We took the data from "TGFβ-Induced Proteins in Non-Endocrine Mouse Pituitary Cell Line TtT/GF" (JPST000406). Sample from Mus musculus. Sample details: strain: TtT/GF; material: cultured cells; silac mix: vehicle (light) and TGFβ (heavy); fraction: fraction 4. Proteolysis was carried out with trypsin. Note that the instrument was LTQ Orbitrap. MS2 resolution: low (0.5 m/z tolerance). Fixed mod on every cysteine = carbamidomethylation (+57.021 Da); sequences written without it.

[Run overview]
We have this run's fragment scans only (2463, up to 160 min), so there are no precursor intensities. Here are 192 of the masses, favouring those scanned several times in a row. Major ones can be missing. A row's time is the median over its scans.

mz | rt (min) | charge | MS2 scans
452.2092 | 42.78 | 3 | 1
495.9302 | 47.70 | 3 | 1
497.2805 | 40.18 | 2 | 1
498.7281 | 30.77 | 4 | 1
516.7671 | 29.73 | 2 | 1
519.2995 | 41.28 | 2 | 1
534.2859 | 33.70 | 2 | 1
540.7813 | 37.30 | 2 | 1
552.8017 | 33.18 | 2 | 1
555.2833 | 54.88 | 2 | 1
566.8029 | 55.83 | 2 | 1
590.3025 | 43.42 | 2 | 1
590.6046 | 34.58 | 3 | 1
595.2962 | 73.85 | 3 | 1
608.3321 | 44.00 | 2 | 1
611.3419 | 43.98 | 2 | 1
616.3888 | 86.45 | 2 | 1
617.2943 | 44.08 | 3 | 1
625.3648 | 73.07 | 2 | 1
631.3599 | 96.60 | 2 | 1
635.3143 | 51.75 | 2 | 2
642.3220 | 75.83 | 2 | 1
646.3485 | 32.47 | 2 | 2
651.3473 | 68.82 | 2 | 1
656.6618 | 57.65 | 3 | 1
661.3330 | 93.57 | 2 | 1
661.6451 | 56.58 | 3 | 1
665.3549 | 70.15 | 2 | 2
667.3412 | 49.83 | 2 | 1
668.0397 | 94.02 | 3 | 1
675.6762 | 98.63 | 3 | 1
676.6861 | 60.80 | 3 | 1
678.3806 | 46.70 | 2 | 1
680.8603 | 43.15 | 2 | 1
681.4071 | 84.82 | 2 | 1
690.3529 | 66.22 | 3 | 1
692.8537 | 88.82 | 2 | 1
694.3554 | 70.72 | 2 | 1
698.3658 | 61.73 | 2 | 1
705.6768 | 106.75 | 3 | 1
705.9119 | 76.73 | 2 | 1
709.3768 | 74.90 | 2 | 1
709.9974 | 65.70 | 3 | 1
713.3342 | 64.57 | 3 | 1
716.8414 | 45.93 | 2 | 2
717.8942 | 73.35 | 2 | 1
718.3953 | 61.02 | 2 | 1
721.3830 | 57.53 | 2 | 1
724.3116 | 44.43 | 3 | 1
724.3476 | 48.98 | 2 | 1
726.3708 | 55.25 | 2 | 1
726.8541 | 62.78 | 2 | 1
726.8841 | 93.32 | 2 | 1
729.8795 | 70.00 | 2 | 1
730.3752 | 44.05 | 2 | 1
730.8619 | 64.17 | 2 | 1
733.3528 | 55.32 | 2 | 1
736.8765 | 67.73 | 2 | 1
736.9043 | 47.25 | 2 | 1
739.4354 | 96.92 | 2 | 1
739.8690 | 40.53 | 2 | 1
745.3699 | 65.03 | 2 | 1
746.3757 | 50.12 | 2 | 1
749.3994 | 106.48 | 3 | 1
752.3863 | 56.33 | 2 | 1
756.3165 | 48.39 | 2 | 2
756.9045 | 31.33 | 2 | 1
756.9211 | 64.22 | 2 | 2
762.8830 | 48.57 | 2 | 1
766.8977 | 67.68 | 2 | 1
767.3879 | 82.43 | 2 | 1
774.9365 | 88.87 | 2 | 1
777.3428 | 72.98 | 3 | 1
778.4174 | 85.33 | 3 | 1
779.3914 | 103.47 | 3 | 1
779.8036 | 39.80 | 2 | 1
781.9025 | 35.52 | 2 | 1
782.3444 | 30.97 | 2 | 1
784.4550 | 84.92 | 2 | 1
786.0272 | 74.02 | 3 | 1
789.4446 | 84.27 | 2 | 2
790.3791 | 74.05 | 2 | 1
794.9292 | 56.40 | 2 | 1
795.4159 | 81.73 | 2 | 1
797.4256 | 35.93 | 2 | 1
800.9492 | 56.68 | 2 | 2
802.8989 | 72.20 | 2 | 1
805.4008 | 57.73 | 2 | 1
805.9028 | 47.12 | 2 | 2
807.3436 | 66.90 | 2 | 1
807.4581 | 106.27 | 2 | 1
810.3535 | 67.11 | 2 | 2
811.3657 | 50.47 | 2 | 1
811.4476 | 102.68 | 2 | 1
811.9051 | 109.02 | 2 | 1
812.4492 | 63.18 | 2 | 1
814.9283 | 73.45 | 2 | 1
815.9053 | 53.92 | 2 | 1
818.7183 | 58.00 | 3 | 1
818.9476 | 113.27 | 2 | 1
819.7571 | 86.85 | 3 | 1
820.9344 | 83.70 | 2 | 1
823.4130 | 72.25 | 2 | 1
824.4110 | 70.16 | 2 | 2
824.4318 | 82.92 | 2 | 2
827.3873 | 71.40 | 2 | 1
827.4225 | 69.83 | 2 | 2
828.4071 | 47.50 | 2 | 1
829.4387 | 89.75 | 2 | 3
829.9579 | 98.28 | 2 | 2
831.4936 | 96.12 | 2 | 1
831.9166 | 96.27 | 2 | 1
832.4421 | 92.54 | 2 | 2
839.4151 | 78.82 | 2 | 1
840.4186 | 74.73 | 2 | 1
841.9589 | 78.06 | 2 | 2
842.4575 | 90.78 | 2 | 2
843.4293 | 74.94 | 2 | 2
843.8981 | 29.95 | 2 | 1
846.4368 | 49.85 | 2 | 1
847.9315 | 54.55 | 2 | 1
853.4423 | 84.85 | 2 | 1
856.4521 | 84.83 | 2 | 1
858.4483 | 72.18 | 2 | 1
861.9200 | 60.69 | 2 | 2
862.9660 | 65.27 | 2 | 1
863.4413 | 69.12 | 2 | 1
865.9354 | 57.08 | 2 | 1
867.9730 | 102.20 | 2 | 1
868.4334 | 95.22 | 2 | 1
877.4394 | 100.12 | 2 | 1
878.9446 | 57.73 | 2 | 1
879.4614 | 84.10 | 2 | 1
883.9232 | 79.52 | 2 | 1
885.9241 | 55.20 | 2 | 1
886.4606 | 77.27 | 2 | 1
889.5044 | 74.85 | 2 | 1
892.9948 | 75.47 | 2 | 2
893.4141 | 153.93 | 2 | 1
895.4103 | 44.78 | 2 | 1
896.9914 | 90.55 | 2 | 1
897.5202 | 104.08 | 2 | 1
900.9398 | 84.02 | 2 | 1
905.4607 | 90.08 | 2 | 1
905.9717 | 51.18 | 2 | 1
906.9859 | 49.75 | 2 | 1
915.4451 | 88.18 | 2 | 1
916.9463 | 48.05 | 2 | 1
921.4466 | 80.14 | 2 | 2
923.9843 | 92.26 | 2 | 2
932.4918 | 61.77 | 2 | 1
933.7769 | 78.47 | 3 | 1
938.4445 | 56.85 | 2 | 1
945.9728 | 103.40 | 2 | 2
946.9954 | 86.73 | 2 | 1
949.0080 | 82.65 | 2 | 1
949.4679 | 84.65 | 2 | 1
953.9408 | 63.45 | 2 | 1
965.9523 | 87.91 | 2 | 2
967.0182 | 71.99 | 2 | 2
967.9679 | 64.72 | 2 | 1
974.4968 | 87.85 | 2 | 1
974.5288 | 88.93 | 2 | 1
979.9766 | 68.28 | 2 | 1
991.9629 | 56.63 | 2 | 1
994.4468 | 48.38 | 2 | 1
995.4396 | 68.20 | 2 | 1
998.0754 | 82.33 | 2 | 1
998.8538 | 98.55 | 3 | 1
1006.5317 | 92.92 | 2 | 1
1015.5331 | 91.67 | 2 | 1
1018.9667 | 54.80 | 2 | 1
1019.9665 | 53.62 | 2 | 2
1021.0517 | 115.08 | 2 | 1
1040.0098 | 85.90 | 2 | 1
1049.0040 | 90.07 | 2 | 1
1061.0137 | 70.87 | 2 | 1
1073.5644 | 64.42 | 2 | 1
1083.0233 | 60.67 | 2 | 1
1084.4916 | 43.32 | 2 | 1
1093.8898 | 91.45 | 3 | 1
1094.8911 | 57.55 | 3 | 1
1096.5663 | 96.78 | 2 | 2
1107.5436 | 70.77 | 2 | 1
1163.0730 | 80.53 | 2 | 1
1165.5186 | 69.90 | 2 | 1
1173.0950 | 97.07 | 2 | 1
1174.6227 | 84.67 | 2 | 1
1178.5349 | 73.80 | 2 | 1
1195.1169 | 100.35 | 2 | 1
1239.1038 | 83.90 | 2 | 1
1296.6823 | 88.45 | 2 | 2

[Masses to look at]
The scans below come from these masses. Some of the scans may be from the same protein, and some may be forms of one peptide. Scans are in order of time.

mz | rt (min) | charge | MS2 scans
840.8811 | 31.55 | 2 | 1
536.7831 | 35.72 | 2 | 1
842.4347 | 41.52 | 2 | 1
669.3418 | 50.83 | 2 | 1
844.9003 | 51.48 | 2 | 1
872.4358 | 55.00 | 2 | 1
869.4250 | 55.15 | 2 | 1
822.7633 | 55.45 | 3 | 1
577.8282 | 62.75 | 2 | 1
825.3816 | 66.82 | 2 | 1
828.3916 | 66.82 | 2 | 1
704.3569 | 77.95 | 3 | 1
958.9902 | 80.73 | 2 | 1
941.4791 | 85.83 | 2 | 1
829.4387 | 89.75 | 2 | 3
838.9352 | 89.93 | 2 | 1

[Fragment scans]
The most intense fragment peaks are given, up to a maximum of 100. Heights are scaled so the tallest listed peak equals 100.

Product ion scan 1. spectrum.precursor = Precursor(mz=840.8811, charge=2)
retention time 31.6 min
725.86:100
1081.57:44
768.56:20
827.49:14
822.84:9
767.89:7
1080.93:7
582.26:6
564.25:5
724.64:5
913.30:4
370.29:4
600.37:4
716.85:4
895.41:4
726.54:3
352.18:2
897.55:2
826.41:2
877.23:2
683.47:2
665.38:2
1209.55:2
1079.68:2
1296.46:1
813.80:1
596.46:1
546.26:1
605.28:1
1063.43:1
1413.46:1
Rank 1: ETPGSQPSEPCSGVSR[+6.0201] (0.90)
From: Microtubule-associated protein 4 (Map4, P27546)
Assigned peaks: 725.86 is y14(2+); 1081.57 is y10; 768.56 is y7; 582.26 is b6-18; 913.30 is b9; 600.37 is b6; 716.85 is y14-18(2+); 895.41 is b9-18; 897.55 is y8

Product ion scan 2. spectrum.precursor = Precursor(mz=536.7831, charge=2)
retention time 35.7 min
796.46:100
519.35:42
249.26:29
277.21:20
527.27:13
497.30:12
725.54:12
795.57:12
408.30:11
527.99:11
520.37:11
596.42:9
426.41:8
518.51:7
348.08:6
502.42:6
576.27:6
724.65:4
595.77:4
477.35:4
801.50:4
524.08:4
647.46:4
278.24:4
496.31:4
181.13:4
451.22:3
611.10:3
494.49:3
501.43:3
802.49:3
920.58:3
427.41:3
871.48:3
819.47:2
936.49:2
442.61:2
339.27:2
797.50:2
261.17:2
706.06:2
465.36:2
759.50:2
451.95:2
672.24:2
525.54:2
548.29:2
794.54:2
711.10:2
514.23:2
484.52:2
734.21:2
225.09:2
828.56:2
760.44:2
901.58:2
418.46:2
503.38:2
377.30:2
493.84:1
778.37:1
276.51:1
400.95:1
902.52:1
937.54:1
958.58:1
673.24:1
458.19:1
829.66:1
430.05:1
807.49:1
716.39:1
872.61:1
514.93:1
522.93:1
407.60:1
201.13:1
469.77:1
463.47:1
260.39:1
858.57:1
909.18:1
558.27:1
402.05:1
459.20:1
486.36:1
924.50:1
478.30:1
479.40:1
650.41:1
Rank 1: YLAEVASGEK[+6.0201] (0.99)
From: 14-3-3 protein eta (Ywhah, P68510)
Assigned peaks: 796.46 is y8; 249.26 is a2; 277.21 is b2; 497.30 is y5; 725.54 is y7; 408.30 is y4-18; 527.99 is prec-18(2+); 596.42 is y6; 426.41 is y4; 576.27 is b5; 477.35 is b4; 647.46 is b6; 920.58 is b9; 427.41 is y4 isotope; 339.27 is y3; 797.50 is y8 isotope; 478.30 is b4 isotope

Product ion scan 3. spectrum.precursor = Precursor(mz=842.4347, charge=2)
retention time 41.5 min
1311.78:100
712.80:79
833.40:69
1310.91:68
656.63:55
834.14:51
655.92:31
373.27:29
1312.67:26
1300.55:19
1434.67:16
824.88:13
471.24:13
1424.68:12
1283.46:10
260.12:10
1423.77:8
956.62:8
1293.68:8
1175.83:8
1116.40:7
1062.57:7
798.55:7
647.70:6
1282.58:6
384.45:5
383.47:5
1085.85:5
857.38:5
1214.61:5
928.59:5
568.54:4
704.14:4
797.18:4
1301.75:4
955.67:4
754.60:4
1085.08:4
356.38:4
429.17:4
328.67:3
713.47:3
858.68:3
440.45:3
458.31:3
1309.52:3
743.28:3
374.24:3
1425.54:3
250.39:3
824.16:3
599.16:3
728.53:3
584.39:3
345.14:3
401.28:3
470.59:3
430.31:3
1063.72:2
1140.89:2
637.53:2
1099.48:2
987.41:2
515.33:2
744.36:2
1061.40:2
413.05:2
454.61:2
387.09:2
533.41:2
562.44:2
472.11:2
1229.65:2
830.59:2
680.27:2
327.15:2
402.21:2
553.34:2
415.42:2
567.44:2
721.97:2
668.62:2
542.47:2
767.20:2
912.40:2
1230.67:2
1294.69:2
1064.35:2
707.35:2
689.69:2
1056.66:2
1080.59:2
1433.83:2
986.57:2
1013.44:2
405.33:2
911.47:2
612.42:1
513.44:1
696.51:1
Rank 1: CVLPEEDSGELAK[+6.0201]PK[+6.0201] (0.99)
From: Serine-threonine kinase receptor-associated protein (Strap, Q9Z1Z2)
Assigned peaks: 1311.78 is y12; 712.80 is y13(2+); 833.40 is prec-18(2+); 656.63 is y12(2+); 373.27 is b3; 1312.67 is y12 isotope; 1300.55 is b12; 1434.67 is b13; 1424.68 is y13; 1283.46 is b12-17; 260.12 is b2; 956.62 is y9; 1293.68 is y12-18; 1116.40 is b10; 1282.58 is b12-18; 384.45 is y3; 1214.61 is y11; 568.54 is y5; 754.60 is y7; 374.24 is b3 isotope; 1425.54 is y13 isotope; 345.14 is a3; 987.41 is b9; 1229.65 is b11; 1230.67 is b11 isotope

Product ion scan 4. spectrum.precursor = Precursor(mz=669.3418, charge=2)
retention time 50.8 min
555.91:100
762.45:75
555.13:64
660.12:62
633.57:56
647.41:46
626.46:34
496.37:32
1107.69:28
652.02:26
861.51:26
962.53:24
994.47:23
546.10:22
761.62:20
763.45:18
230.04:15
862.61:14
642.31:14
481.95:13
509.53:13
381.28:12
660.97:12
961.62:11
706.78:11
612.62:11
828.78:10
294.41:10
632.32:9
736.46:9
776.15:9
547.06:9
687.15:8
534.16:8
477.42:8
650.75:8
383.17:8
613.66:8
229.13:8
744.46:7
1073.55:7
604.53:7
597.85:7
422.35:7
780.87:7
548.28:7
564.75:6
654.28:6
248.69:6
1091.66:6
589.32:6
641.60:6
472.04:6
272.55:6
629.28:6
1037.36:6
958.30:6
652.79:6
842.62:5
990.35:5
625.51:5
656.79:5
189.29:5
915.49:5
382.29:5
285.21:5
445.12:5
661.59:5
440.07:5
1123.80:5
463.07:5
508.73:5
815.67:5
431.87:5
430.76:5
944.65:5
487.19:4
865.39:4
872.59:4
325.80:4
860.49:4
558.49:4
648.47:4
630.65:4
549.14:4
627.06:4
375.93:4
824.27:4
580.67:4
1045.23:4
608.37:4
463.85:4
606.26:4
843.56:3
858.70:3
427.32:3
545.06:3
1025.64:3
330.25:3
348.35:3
Rank 1: LDFTVEHDSLR[+6.0201] (0.99)
From: BOS complex subunit NOMO1 (Nomo1, Q6GQT9)
Assigned peaks: 762.45 is y6; 555.13 is y9(2+); 660.12 is prec-18(2+); 633.57 is y5; 496.37 is y4; 861.51 is y7; 962.53 is y8; 763.45 is y6 isotope; 862.61 is y7 isotope; 481.95 is y8(2+); 381.28 is y3; 294.41 is y2; 477.42 is b4; 229.13 is b2; 744.46 is y6-18; 1091.66 is y9-18

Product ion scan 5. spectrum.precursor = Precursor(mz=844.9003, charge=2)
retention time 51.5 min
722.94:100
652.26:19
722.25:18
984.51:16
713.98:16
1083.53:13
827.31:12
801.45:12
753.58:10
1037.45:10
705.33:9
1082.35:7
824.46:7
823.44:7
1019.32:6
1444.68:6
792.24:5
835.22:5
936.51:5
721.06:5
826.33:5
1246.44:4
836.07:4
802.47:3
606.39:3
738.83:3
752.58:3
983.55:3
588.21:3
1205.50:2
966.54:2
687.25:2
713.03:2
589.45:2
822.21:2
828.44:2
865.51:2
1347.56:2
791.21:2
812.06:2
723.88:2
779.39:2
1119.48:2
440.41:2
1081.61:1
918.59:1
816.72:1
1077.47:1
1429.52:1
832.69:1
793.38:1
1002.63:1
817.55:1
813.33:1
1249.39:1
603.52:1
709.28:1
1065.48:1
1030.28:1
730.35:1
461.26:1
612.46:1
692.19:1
Rank 1: MLPTYVCATPDGTEK[+6.0201] (0.99)
From: Hexokinase-2 (Hk2, O08528)
Assigned peaks: 722.94 is y13(2+); 652.26 is y6; 984.51 is y9; 713.98 is y13-18(2+); 1083.53 is y10; 753.58 is y7; 1037.45 is b9; 705.33 is b6; 824.46 is y8; 1019.32 is b9-18; 1444.68 is y13; 936.51 is b8; 1246.44 is y11; 606.39 is b5; 588.21 is b5-18; 966.54 is y9-18; 687.25 is b6-18

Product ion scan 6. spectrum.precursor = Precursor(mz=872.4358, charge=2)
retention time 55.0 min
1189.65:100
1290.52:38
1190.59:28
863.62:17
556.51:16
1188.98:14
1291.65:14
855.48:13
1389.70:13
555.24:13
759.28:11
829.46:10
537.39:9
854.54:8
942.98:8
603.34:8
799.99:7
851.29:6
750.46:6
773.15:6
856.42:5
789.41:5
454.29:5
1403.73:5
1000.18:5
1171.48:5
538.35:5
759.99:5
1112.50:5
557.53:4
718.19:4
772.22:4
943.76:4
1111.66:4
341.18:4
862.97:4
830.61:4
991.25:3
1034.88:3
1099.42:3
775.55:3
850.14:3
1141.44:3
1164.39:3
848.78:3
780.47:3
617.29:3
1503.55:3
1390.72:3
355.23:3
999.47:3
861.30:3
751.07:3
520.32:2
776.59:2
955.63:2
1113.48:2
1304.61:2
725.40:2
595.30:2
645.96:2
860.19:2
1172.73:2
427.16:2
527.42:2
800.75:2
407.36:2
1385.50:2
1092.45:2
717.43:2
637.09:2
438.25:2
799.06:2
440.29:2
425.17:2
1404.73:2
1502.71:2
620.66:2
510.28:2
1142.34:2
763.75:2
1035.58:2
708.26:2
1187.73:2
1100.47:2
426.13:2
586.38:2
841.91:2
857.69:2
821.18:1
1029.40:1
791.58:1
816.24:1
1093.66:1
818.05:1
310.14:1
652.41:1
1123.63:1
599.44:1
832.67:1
Rank 1: LLQVTPTDSGEYVCR[+6.0201] (0.99)
From: Basement membrane-specific heparan sulfate proteoglycan core protein (Hspg2, E9PZ16)
Assigned peaks: 1189.65 is y10; 1290.52 is y11; 1190.59 is y10 isotope; 863.62 is prec-18(2+); 1291.65 is y11 isotope; 1389.70 is y12; 555.24 is b5; 759.28 is y13(2+); 537.39 is b5-18; 603.34 is y4; 789.41 is y6; 454.29 is b4; 1403.73 is b13; 1171.48 is y10-18; 341.18 is y2; 1390.72 is y12 isotope; 355.23 is b3; 955.63 is b9; 1304.61 is b12; 595.30 is y10(2+); 645.96 is y11(2+); 440.29 is y3; 1404.73 is b13 isotope

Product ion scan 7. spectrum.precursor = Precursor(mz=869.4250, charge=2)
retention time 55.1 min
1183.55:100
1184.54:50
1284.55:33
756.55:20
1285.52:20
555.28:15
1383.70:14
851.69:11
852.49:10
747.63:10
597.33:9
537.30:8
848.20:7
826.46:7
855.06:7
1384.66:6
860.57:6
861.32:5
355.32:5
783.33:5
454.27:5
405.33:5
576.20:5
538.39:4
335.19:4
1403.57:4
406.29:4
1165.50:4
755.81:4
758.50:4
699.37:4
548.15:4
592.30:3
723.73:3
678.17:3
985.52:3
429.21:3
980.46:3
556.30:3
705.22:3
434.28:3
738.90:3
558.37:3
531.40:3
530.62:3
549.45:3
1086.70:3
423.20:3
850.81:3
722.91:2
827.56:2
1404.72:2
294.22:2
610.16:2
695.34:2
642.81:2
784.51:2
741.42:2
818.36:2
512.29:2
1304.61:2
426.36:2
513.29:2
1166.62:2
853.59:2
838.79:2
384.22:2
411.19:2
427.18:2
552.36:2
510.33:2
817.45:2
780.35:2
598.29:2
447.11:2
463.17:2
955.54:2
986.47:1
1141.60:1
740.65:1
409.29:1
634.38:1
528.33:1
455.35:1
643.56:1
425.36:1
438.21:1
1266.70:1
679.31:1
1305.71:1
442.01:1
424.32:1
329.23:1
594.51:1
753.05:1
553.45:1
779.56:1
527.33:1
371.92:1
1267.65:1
Against scan 6, the neutral mass is about 6.02 Da lighter. Shared peaks include scan 6's b3, b4, b5 and b12. Shifted by that mass: scan 6's y2 to 335.19, y3 to 434.28, y4 to 597.33, y6 to 783.33, y10 to 1183.55.
Rank 1: LLQVTPTDSGEYVCR (0.99)
From: Basement membrane-specific heparan sulfate proteoglycan core protein (Hspg2, E9PZ16)
Assigned peaks: 1183.55 is y10; 1184.54 is y10 isotope; 1284.55 is y11; 756.55 is y13(2+); 1285.52 is y11 isotope; 555.28 is b5; 1383.70 is y12; 747.63 is y13-18(2+); 597.33 is y4; 537.30 is b5-18; 1384.66 is y12 isotope; 860.57 is prec-18(2+); 355.32 is b3; 783.33 is y6; 454.27 is b4; 335.19 is y2; 1165.50 is y10-18; 592.30 is y10(2+); 985.52 is y8; 556.30 is b5 isotope; 434.28 is y3; 642.81 is y11(2+); 784.51 is y6 isotope; 1304.61 is b12; 426.36 is a4; 1166.62 is y10-18 isotope; 598.29 is y4 isotope; 986.47 is y8 isotope; 455.35 is b4 isotope; 1305.71 is b12 isotope

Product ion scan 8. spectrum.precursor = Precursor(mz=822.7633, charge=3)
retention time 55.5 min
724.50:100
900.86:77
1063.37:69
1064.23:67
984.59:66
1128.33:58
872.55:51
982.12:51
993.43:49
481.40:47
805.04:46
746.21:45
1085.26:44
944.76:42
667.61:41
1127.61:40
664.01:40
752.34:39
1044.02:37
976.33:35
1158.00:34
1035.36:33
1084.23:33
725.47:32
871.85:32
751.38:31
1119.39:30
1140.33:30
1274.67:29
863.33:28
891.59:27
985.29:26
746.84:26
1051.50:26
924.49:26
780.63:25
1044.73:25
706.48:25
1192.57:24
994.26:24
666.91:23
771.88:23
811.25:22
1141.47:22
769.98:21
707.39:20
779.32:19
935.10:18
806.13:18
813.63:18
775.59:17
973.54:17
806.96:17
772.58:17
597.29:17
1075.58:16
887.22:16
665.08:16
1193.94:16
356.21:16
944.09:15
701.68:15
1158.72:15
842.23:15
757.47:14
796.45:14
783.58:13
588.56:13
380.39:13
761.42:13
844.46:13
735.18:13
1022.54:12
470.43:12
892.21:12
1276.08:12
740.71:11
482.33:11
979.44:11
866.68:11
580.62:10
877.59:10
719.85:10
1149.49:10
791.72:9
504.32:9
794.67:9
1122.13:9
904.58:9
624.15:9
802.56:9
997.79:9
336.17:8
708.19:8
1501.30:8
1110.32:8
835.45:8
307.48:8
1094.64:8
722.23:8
Rank 1: VLQYYQESEK[+6.0201]PEELGSVTVQK[+6.0201] (0.99)
From: Mitochondrial carrier homolog 2 (Mtch2, Q791V5)
Assigned peaks: 724.50 is y7; 900.86 is y16(2+) or b15(2+); 982.12 is y17(2+); 993.43 is b17(2+); 481.40 is y4; 667.61 is y6; 1127.61 is y19(2+); 664.01 is y12(2+); 752.34 is y19(3+); 1044.02 is b18(2+); 1158.00 is b20(2+); 1035.36 is b18-18(2+); 725.47 is y7 isotope; 871.85 is b14(2+); 1274.67 is b10; 891.59 is b15-18(2+) or y16-18(2+); 924.49 is b7; 597.29 is y11(2+); 944.09 is b16(2+); 380.39 is y3; 482.33 is y4 isotope; 580.62 is y5; 504.32 is b4

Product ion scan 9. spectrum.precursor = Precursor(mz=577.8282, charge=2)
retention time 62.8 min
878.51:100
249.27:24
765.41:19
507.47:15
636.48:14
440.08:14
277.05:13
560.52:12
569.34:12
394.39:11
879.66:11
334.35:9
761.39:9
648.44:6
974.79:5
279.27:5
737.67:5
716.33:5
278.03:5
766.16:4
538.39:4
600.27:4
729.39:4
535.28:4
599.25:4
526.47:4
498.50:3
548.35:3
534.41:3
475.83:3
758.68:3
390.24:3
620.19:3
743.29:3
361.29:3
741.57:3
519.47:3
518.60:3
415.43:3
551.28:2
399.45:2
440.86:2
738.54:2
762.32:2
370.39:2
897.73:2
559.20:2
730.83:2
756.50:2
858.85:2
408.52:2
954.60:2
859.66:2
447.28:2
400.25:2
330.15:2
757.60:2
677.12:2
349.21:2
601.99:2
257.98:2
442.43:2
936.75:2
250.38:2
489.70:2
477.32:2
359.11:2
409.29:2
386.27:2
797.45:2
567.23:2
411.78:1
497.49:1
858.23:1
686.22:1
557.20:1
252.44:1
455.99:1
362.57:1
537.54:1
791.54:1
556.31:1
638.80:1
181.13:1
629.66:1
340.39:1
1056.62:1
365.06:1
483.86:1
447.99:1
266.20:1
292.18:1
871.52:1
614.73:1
Rank 1: YIIEELNVR[+6.0201] (0.99)
From: Isoleucine--tRNA ligase, cytoplasmic (Iars1, Q8BU30)
Assigned peaks: 878.51 is y7; 249.27 is a2; 765.41 is y6; 507.47 is y4; 636.48 is y5; 440.08 is y7(2+); 277.05 is b2; 394.39 is y3; 879.66 is y7 isotope; 761.39 is b6; 648.44 is b5; 390.24 is b3; 519.47 is b4; 762.32 is b6 isotope

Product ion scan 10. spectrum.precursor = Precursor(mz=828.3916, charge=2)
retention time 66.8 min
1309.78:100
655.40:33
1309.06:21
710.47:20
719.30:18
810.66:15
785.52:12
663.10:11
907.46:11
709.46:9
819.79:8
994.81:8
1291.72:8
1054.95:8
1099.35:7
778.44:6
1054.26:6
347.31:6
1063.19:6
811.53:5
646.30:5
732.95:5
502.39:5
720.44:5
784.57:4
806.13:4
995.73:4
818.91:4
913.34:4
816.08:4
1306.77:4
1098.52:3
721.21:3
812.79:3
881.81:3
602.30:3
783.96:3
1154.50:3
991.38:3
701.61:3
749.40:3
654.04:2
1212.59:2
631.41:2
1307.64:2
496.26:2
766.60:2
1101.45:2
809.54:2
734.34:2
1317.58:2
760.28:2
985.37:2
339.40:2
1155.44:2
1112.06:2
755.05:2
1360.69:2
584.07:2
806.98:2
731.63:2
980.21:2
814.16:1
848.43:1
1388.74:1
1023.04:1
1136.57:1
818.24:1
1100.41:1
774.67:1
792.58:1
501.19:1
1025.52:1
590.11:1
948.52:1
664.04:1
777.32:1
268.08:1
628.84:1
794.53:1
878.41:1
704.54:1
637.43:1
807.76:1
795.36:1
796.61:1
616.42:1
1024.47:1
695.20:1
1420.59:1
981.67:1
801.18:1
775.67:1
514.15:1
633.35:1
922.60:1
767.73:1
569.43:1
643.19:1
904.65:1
Rank 1: FAQPGTFEFEYASR[+6.0201] (0.99)
From: Paraspeckle component 1 (Pspc1, Q8R326)
Assigned peaks: 1309.78 is y11; 655.40 is y11(2+); 710.47 is y12-18(2+); 719.30 is y12(2+); 907.46 is y7; 819.79 is prec-18(2+); 1291.72 is y11-18; 778.44 is y6; 347.31 is b3; 502.39 is y4; 602.30 is b6; 1154.50 is b10; 749.40 is b7; 1212.59 is y10; 631.41 is y5; 1155.44 is b10 isotope

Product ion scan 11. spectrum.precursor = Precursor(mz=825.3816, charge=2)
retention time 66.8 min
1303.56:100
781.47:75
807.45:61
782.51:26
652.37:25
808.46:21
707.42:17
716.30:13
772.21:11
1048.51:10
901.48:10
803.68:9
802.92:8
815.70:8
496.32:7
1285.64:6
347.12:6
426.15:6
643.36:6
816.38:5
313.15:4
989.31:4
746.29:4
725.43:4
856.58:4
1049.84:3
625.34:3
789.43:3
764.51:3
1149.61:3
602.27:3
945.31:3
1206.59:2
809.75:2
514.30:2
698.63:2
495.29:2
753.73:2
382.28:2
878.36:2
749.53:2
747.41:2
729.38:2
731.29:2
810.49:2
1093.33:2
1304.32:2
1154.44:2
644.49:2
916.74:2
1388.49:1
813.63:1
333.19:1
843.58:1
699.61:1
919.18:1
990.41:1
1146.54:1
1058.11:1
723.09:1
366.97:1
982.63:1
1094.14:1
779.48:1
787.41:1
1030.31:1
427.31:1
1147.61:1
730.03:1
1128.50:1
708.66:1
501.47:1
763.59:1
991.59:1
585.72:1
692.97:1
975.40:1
Relative to scan 10, the neutral mass is about 6.02 Da lighter. Recurring here: scan 10's b3, b6 and b7. Shifted by that mass: that scan's y4 to 496.32, y5 to 625.34, y6 to 772.21, y7 to 901.48, y10 to 1206.59.
Rank 1: FAQPGTFEFEYASR (0.95)
From: Paraspeckle component 1 (Pspc1, Q8R326)
Assigned peaks: 1303.56 is y11; 652.37 is y11(2+); 707.42 is y12-18(2+); 716.30 is y12(2+); 772.21 is y6; 1048.51 is y8; 901.48 is y7; 496.32 is y4; 1285.64 is y11-18; 347.12 is b3; 426.15 is b4-18; 816.38 is prec-18(2+); 625.34 is y5; 1149.61 is y9; 602.27 is b6; 1206.59 is y10; 878.36 is b8; 749.53 is b7

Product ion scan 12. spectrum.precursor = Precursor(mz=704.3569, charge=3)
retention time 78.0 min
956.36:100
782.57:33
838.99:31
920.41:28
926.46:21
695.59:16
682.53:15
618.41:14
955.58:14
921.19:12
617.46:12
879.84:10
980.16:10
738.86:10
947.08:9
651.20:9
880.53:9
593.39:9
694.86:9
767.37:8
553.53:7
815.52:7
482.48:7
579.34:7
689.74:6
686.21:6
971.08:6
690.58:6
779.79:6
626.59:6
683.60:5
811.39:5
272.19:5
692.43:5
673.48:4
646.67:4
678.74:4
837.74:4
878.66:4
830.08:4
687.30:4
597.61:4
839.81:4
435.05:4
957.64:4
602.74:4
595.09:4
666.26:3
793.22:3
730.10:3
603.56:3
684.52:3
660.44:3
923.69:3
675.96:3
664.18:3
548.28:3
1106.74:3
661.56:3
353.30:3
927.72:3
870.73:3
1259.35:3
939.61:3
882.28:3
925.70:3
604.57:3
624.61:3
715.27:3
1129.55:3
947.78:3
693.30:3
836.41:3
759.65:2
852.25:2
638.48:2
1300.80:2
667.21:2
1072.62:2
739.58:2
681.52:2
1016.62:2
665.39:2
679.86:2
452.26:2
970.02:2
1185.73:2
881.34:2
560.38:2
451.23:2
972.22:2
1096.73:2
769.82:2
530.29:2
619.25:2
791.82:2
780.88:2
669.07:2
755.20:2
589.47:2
Rank 1: SLAYLSAATHGLDEEAESLK[+6.0201] (0.99)
From: Coatomer subunit alpha (Copa, Q8CIE6)
Assigned peaks: 956.36 is y18(2+); 782.57 is y15(2+); 838.99 is y16(2+); 920.41 is y17(2+); 926.46 is y8; 682.53 is y6; 617.46 is y11(2+) or b6-18; 879.84 is b17(2+); 980.16 is b19(2+); 738.86 is y14(2+); 947.08 is y18-18(2+); 651.20 is b13(2+); 593.39 is b12(2+); 553.53 is y5; 482.48 is y4; 683.60 is y6 isotope; 272.19 is b3; 878.66 is b9; 353.30 is y3; 1300.80 is b13; 1072.62 is b11; 1185.73 is b12; 1096.73 is y10

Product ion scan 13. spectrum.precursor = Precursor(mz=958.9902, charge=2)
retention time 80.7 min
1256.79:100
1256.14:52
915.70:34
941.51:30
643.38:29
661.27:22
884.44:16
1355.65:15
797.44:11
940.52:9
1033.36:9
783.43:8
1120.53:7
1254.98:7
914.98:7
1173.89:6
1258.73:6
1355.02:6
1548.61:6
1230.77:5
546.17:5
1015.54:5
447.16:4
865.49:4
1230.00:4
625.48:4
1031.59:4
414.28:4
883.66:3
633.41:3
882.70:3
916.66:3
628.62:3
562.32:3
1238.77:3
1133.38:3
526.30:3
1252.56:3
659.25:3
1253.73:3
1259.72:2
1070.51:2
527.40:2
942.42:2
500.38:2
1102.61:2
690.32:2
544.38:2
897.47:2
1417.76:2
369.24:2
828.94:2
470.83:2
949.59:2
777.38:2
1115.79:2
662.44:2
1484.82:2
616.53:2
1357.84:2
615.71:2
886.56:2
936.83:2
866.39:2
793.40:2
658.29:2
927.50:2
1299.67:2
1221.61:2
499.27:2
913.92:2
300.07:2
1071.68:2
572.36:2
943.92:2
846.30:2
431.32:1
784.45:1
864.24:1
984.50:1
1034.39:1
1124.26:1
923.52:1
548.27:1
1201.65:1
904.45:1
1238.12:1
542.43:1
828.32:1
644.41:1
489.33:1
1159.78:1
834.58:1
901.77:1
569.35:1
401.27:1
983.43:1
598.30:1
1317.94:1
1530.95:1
Rank 1: FLATEVPQFSPSLMSEK[+6.0201] (0.99)
From: Metal transporter CNNM4 (Cnnm4, Q69ZF7)
Assigned peaks: 1256.79 is y11; 643.38 is b6-18; 661.27 is b6; 884.44 is y8; 1355.65 is y12; 797.44 is y7; 1033.36 is b9; 1120.53 is b10; 1548.61 is b14; 1015.54 is b9-18; 1031.59 is y9; 633.41 is a6; 562.32 is b5; 500.38 is y4; 1102.61 is b10-18; 544.38 is b5-18; 1417.76 is b13; 369.24 is y3; 828.94 is y15(2+); 662.44 is b6 isotope; 1484.82 is y13; 1034.39 is b9 isotope; 644.41 is b6-18 isotope

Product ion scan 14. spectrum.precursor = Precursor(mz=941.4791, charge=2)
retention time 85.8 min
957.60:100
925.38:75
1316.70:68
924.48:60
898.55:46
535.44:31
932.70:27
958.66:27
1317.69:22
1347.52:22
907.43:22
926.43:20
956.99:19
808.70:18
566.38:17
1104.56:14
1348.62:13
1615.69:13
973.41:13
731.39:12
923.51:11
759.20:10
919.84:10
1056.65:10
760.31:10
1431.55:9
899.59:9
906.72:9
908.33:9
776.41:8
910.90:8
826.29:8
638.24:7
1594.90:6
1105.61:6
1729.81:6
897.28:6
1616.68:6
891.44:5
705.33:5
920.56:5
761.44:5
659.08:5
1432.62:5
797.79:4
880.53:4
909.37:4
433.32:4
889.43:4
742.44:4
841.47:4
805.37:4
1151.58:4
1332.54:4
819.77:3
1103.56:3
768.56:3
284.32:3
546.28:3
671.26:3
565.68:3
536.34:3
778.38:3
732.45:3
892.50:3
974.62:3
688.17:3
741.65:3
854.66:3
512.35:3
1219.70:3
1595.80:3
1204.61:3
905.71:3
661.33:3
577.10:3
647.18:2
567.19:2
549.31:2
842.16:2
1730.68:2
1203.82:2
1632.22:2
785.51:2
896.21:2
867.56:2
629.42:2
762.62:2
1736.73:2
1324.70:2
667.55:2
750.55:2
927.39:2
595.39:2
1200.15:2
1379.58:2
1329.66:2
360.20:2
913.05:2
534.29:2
Rank 1: WTYDPYVPEPVPWVK[+6.0201] (0.99)
From: Pre-rRNA-processing protein TSR1 homolog (Tsr1, Q5SWD9)
Assigned peaks: 957.60 is y8; 925.38 is b7; 1316.70 is y11; 535.44 is y4; 932.70 is prec-18(2+); 958.66 is y8 isotope; 1317.69 is y11 isotope; 1347.52 is b11; 907.43 is b7-18; 926.43 is b7 isotope; 566.38 is b4; 1348.62 is b11 isotope; 731.39 is y6; 1056.65 is y9; 1431.55 is y12; 908.33 is b7-18 isotope; 826.29 is b6; 1594.90 is y13; 1729.81 is b14; 659.08 is y11(2+); 1432.62 is y12 isotope; 433.32 is b3-18; 1151.58 is b9; 536.34 is y4 isotope; 732.45 is y6 isotope; 1219.70 is y10; 1595.80 is y13 isotope; 567.19 is b4 isotope; 1730.68 is b14 isotope; 1329.66 is b11-18

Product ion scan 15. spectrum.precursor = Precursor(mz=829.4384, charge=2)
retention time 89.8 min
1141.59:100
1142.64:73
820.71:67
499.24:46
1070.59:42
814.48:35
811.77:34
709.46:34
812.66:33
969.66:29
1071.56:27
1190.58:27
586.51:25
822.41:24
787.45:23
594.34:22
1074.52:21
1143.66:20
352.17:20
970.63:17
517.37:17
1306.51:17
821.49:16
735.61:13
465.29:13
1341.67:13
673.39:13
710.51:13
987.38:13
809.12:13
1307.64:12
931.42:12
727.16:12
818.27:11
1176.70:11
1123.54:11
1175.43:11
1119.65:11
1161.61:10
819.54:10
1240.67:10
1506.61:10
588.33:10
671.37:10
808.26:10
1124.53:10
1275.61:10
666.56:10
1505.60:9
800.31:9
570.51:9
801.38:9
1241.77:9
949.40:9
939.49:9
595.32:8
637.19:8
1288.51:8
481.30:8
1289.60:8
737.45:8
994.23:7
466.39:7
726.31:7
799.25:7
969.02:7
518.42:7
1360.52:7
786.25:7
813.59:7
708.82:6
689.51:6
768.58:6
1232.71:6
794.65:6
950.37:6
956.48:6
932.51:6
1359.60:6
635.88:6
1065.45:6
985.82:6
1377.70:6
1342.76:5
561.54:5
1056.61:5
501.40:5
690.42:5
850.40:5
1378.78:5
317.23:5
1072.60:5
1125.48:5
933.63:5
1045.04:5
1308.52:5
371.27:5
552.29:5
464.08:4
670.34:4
Rank 1: TSQTVATFLDELAQK[+6.0201] (0.99)
From: Thimet oligopeptidase (Thop1, Q8C1A5)
Assigned peaks: 1141.59 is y10; 1142.64 is y10 isotope; 820.71 is prec-18(2+); 499.24 is b5-18; 1070.59 is y9; 709.46 is y6; 969.66 is y8; 1071.56 is y9 isotope; 822.41 is y7; 594.34 is y5; 352.17 is y3; 970.63 is y8 isotope; 517.37 is b5; 1306.51 is b12; 735.61 is y13(2+); 465.29 is y4; 1341.67 is y12; 710.51 is y6 isotope; 1307.64 is b12 isotope; 931.42 is b9-18; 1240.67 is y11; 1506.61 is b14 isotope; 588.33 is b6; 671.37 is y12(2+) or b7-18; 1505.60 is b14; 1241.77 is y11 isotope; 949.40 is b9; 595.32 is y5 isotope; 518.42 is b5 isotope; 950.37 is b9 isotope; 1359.60 is b13-18; 1377.70 is b13; 1342.76 is y12 isotope; 1378.78 is b13 isotope; 317.23 is b3

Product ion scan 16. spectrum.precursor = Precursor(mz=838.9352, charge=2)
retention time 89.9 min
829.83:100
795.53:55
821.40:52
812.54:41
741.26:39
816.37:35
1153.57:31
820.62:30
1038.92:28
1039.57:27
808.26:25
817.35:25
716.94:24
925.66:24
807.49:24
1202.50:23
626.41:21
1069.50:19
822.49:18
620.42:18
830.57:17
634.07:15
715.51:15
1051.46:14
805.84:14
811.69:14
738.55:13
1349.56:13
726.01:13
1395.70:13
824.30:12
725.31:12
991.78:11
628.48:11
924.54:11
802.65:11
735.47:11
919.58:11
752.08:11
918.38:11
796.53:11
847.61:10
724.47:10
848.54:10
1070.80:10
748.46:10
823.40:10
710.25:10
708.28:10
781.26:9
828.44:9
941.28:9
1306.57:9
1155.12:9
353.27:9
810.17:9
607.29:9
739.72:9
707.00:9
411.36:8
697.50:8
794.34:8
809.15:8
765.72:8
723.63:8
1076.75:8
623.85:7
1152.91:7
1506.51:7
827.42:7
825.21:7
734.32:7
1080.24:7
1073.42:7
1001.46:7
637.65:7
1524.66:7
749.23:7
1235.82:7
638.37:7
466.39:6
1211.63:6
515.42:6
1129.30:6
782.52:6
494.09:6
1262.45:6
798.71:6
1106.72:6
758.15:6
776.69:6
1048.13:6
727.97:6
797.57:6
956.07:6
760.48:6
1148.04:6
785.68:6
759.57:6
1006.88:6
Rank 1: LLTFYNLADCIAEK[+6.0201] (0.99)
From: HEAT repeat-containing protein 1 (Heatr1, G3X9B1)
Assigned peaks: 829.83 is prec-18(2+); 812.54 is y7; 741.26 is y6; 1039.57 is y9; 925.66 is y8; 1202.50 is y10; 626.41 is y5; 620.42 is b5-18; 1051.46 is b9; 1349.56 is y11; 726.01 is y12(2+); 1395.70 is b12; 735.47 is b6-17; 919.58 is b8-17; 847.61 is b7-18; 724.47 is a6 or y6-17; 1306.57 is b11-18; 353.27 is y3; 794.34 is y7-18; 734.32 is b6-18; 1524.66 is b13; 638.37 is b5; 466.39 is y4; 1211.63 is b10; 782.52 is y13(2+)

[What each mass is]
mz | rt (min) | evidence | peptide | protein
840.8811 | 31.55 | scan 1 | ETPGSQPSEPCSGVSR[+6.0201] | Map4
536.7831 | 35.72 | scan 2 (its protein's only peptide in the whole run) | YLAEVASGEK[+6.0201] | Ywhah (rests on one peptide)
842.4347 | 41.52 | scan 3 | CVLPEEDSGELAK[+6.0201]PK[+6.0201] | Strap
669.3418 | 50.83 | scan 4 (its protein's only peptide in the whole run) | LDFTVEHDSLR[+6.0201] | Nomo1 (rests on one peptide)
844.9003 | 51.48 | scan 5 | MLPTYVCATPDGTEK[+6.0201] | Hk2
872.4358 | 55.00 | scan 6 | LLQVTPTDSGEYVCR[+6.0201] | Hspg2
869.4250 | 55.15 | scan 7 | LLQVTPTDSGEYVCR | Hspg2
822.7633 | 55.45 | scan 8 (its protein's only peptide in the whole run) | VLQYYQESEK[+6.0201]PEELGSVTVQK[+6.0201] | Mtch2 (rests on one peptide)
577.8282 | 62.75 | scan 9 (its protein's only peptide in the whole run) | YIIEELNVR[+6.0201] | Iars1 (rests on one peptide)
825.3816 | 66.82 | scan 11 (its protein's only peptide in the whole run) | FAQPGTFEFEYASR | Pspc1 (rests on one peptide)
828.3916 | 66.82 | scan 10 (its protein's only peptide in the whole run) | FAQPGTFEFEYASR[+6.0201] | Pspc1 (rests on one peptide)
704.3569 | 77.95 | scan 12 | SLAYLSAATHGLDEEAESLK[+6.0201] | Copa
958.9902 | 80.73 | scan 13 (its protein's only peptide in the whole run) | FLATEVPQFSPSLMSEK[+6.0201] | Cnnm4 (rests on one peptide)
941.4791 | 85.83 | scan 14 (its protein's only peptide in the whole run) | WTYDPYVPEPVPWVK[+6.0201] | Tsr1 (rests on one peptide)
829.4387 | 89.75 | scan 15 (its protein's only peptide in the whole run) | TSQTVATFLDELAQK[+6.0201] | Thop1 (rests on one peptide)
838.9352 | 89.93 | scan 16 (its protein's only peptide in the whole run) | LLTFYNLADCIAEK[+6.0201] | Heatr1 (rests on one peptide)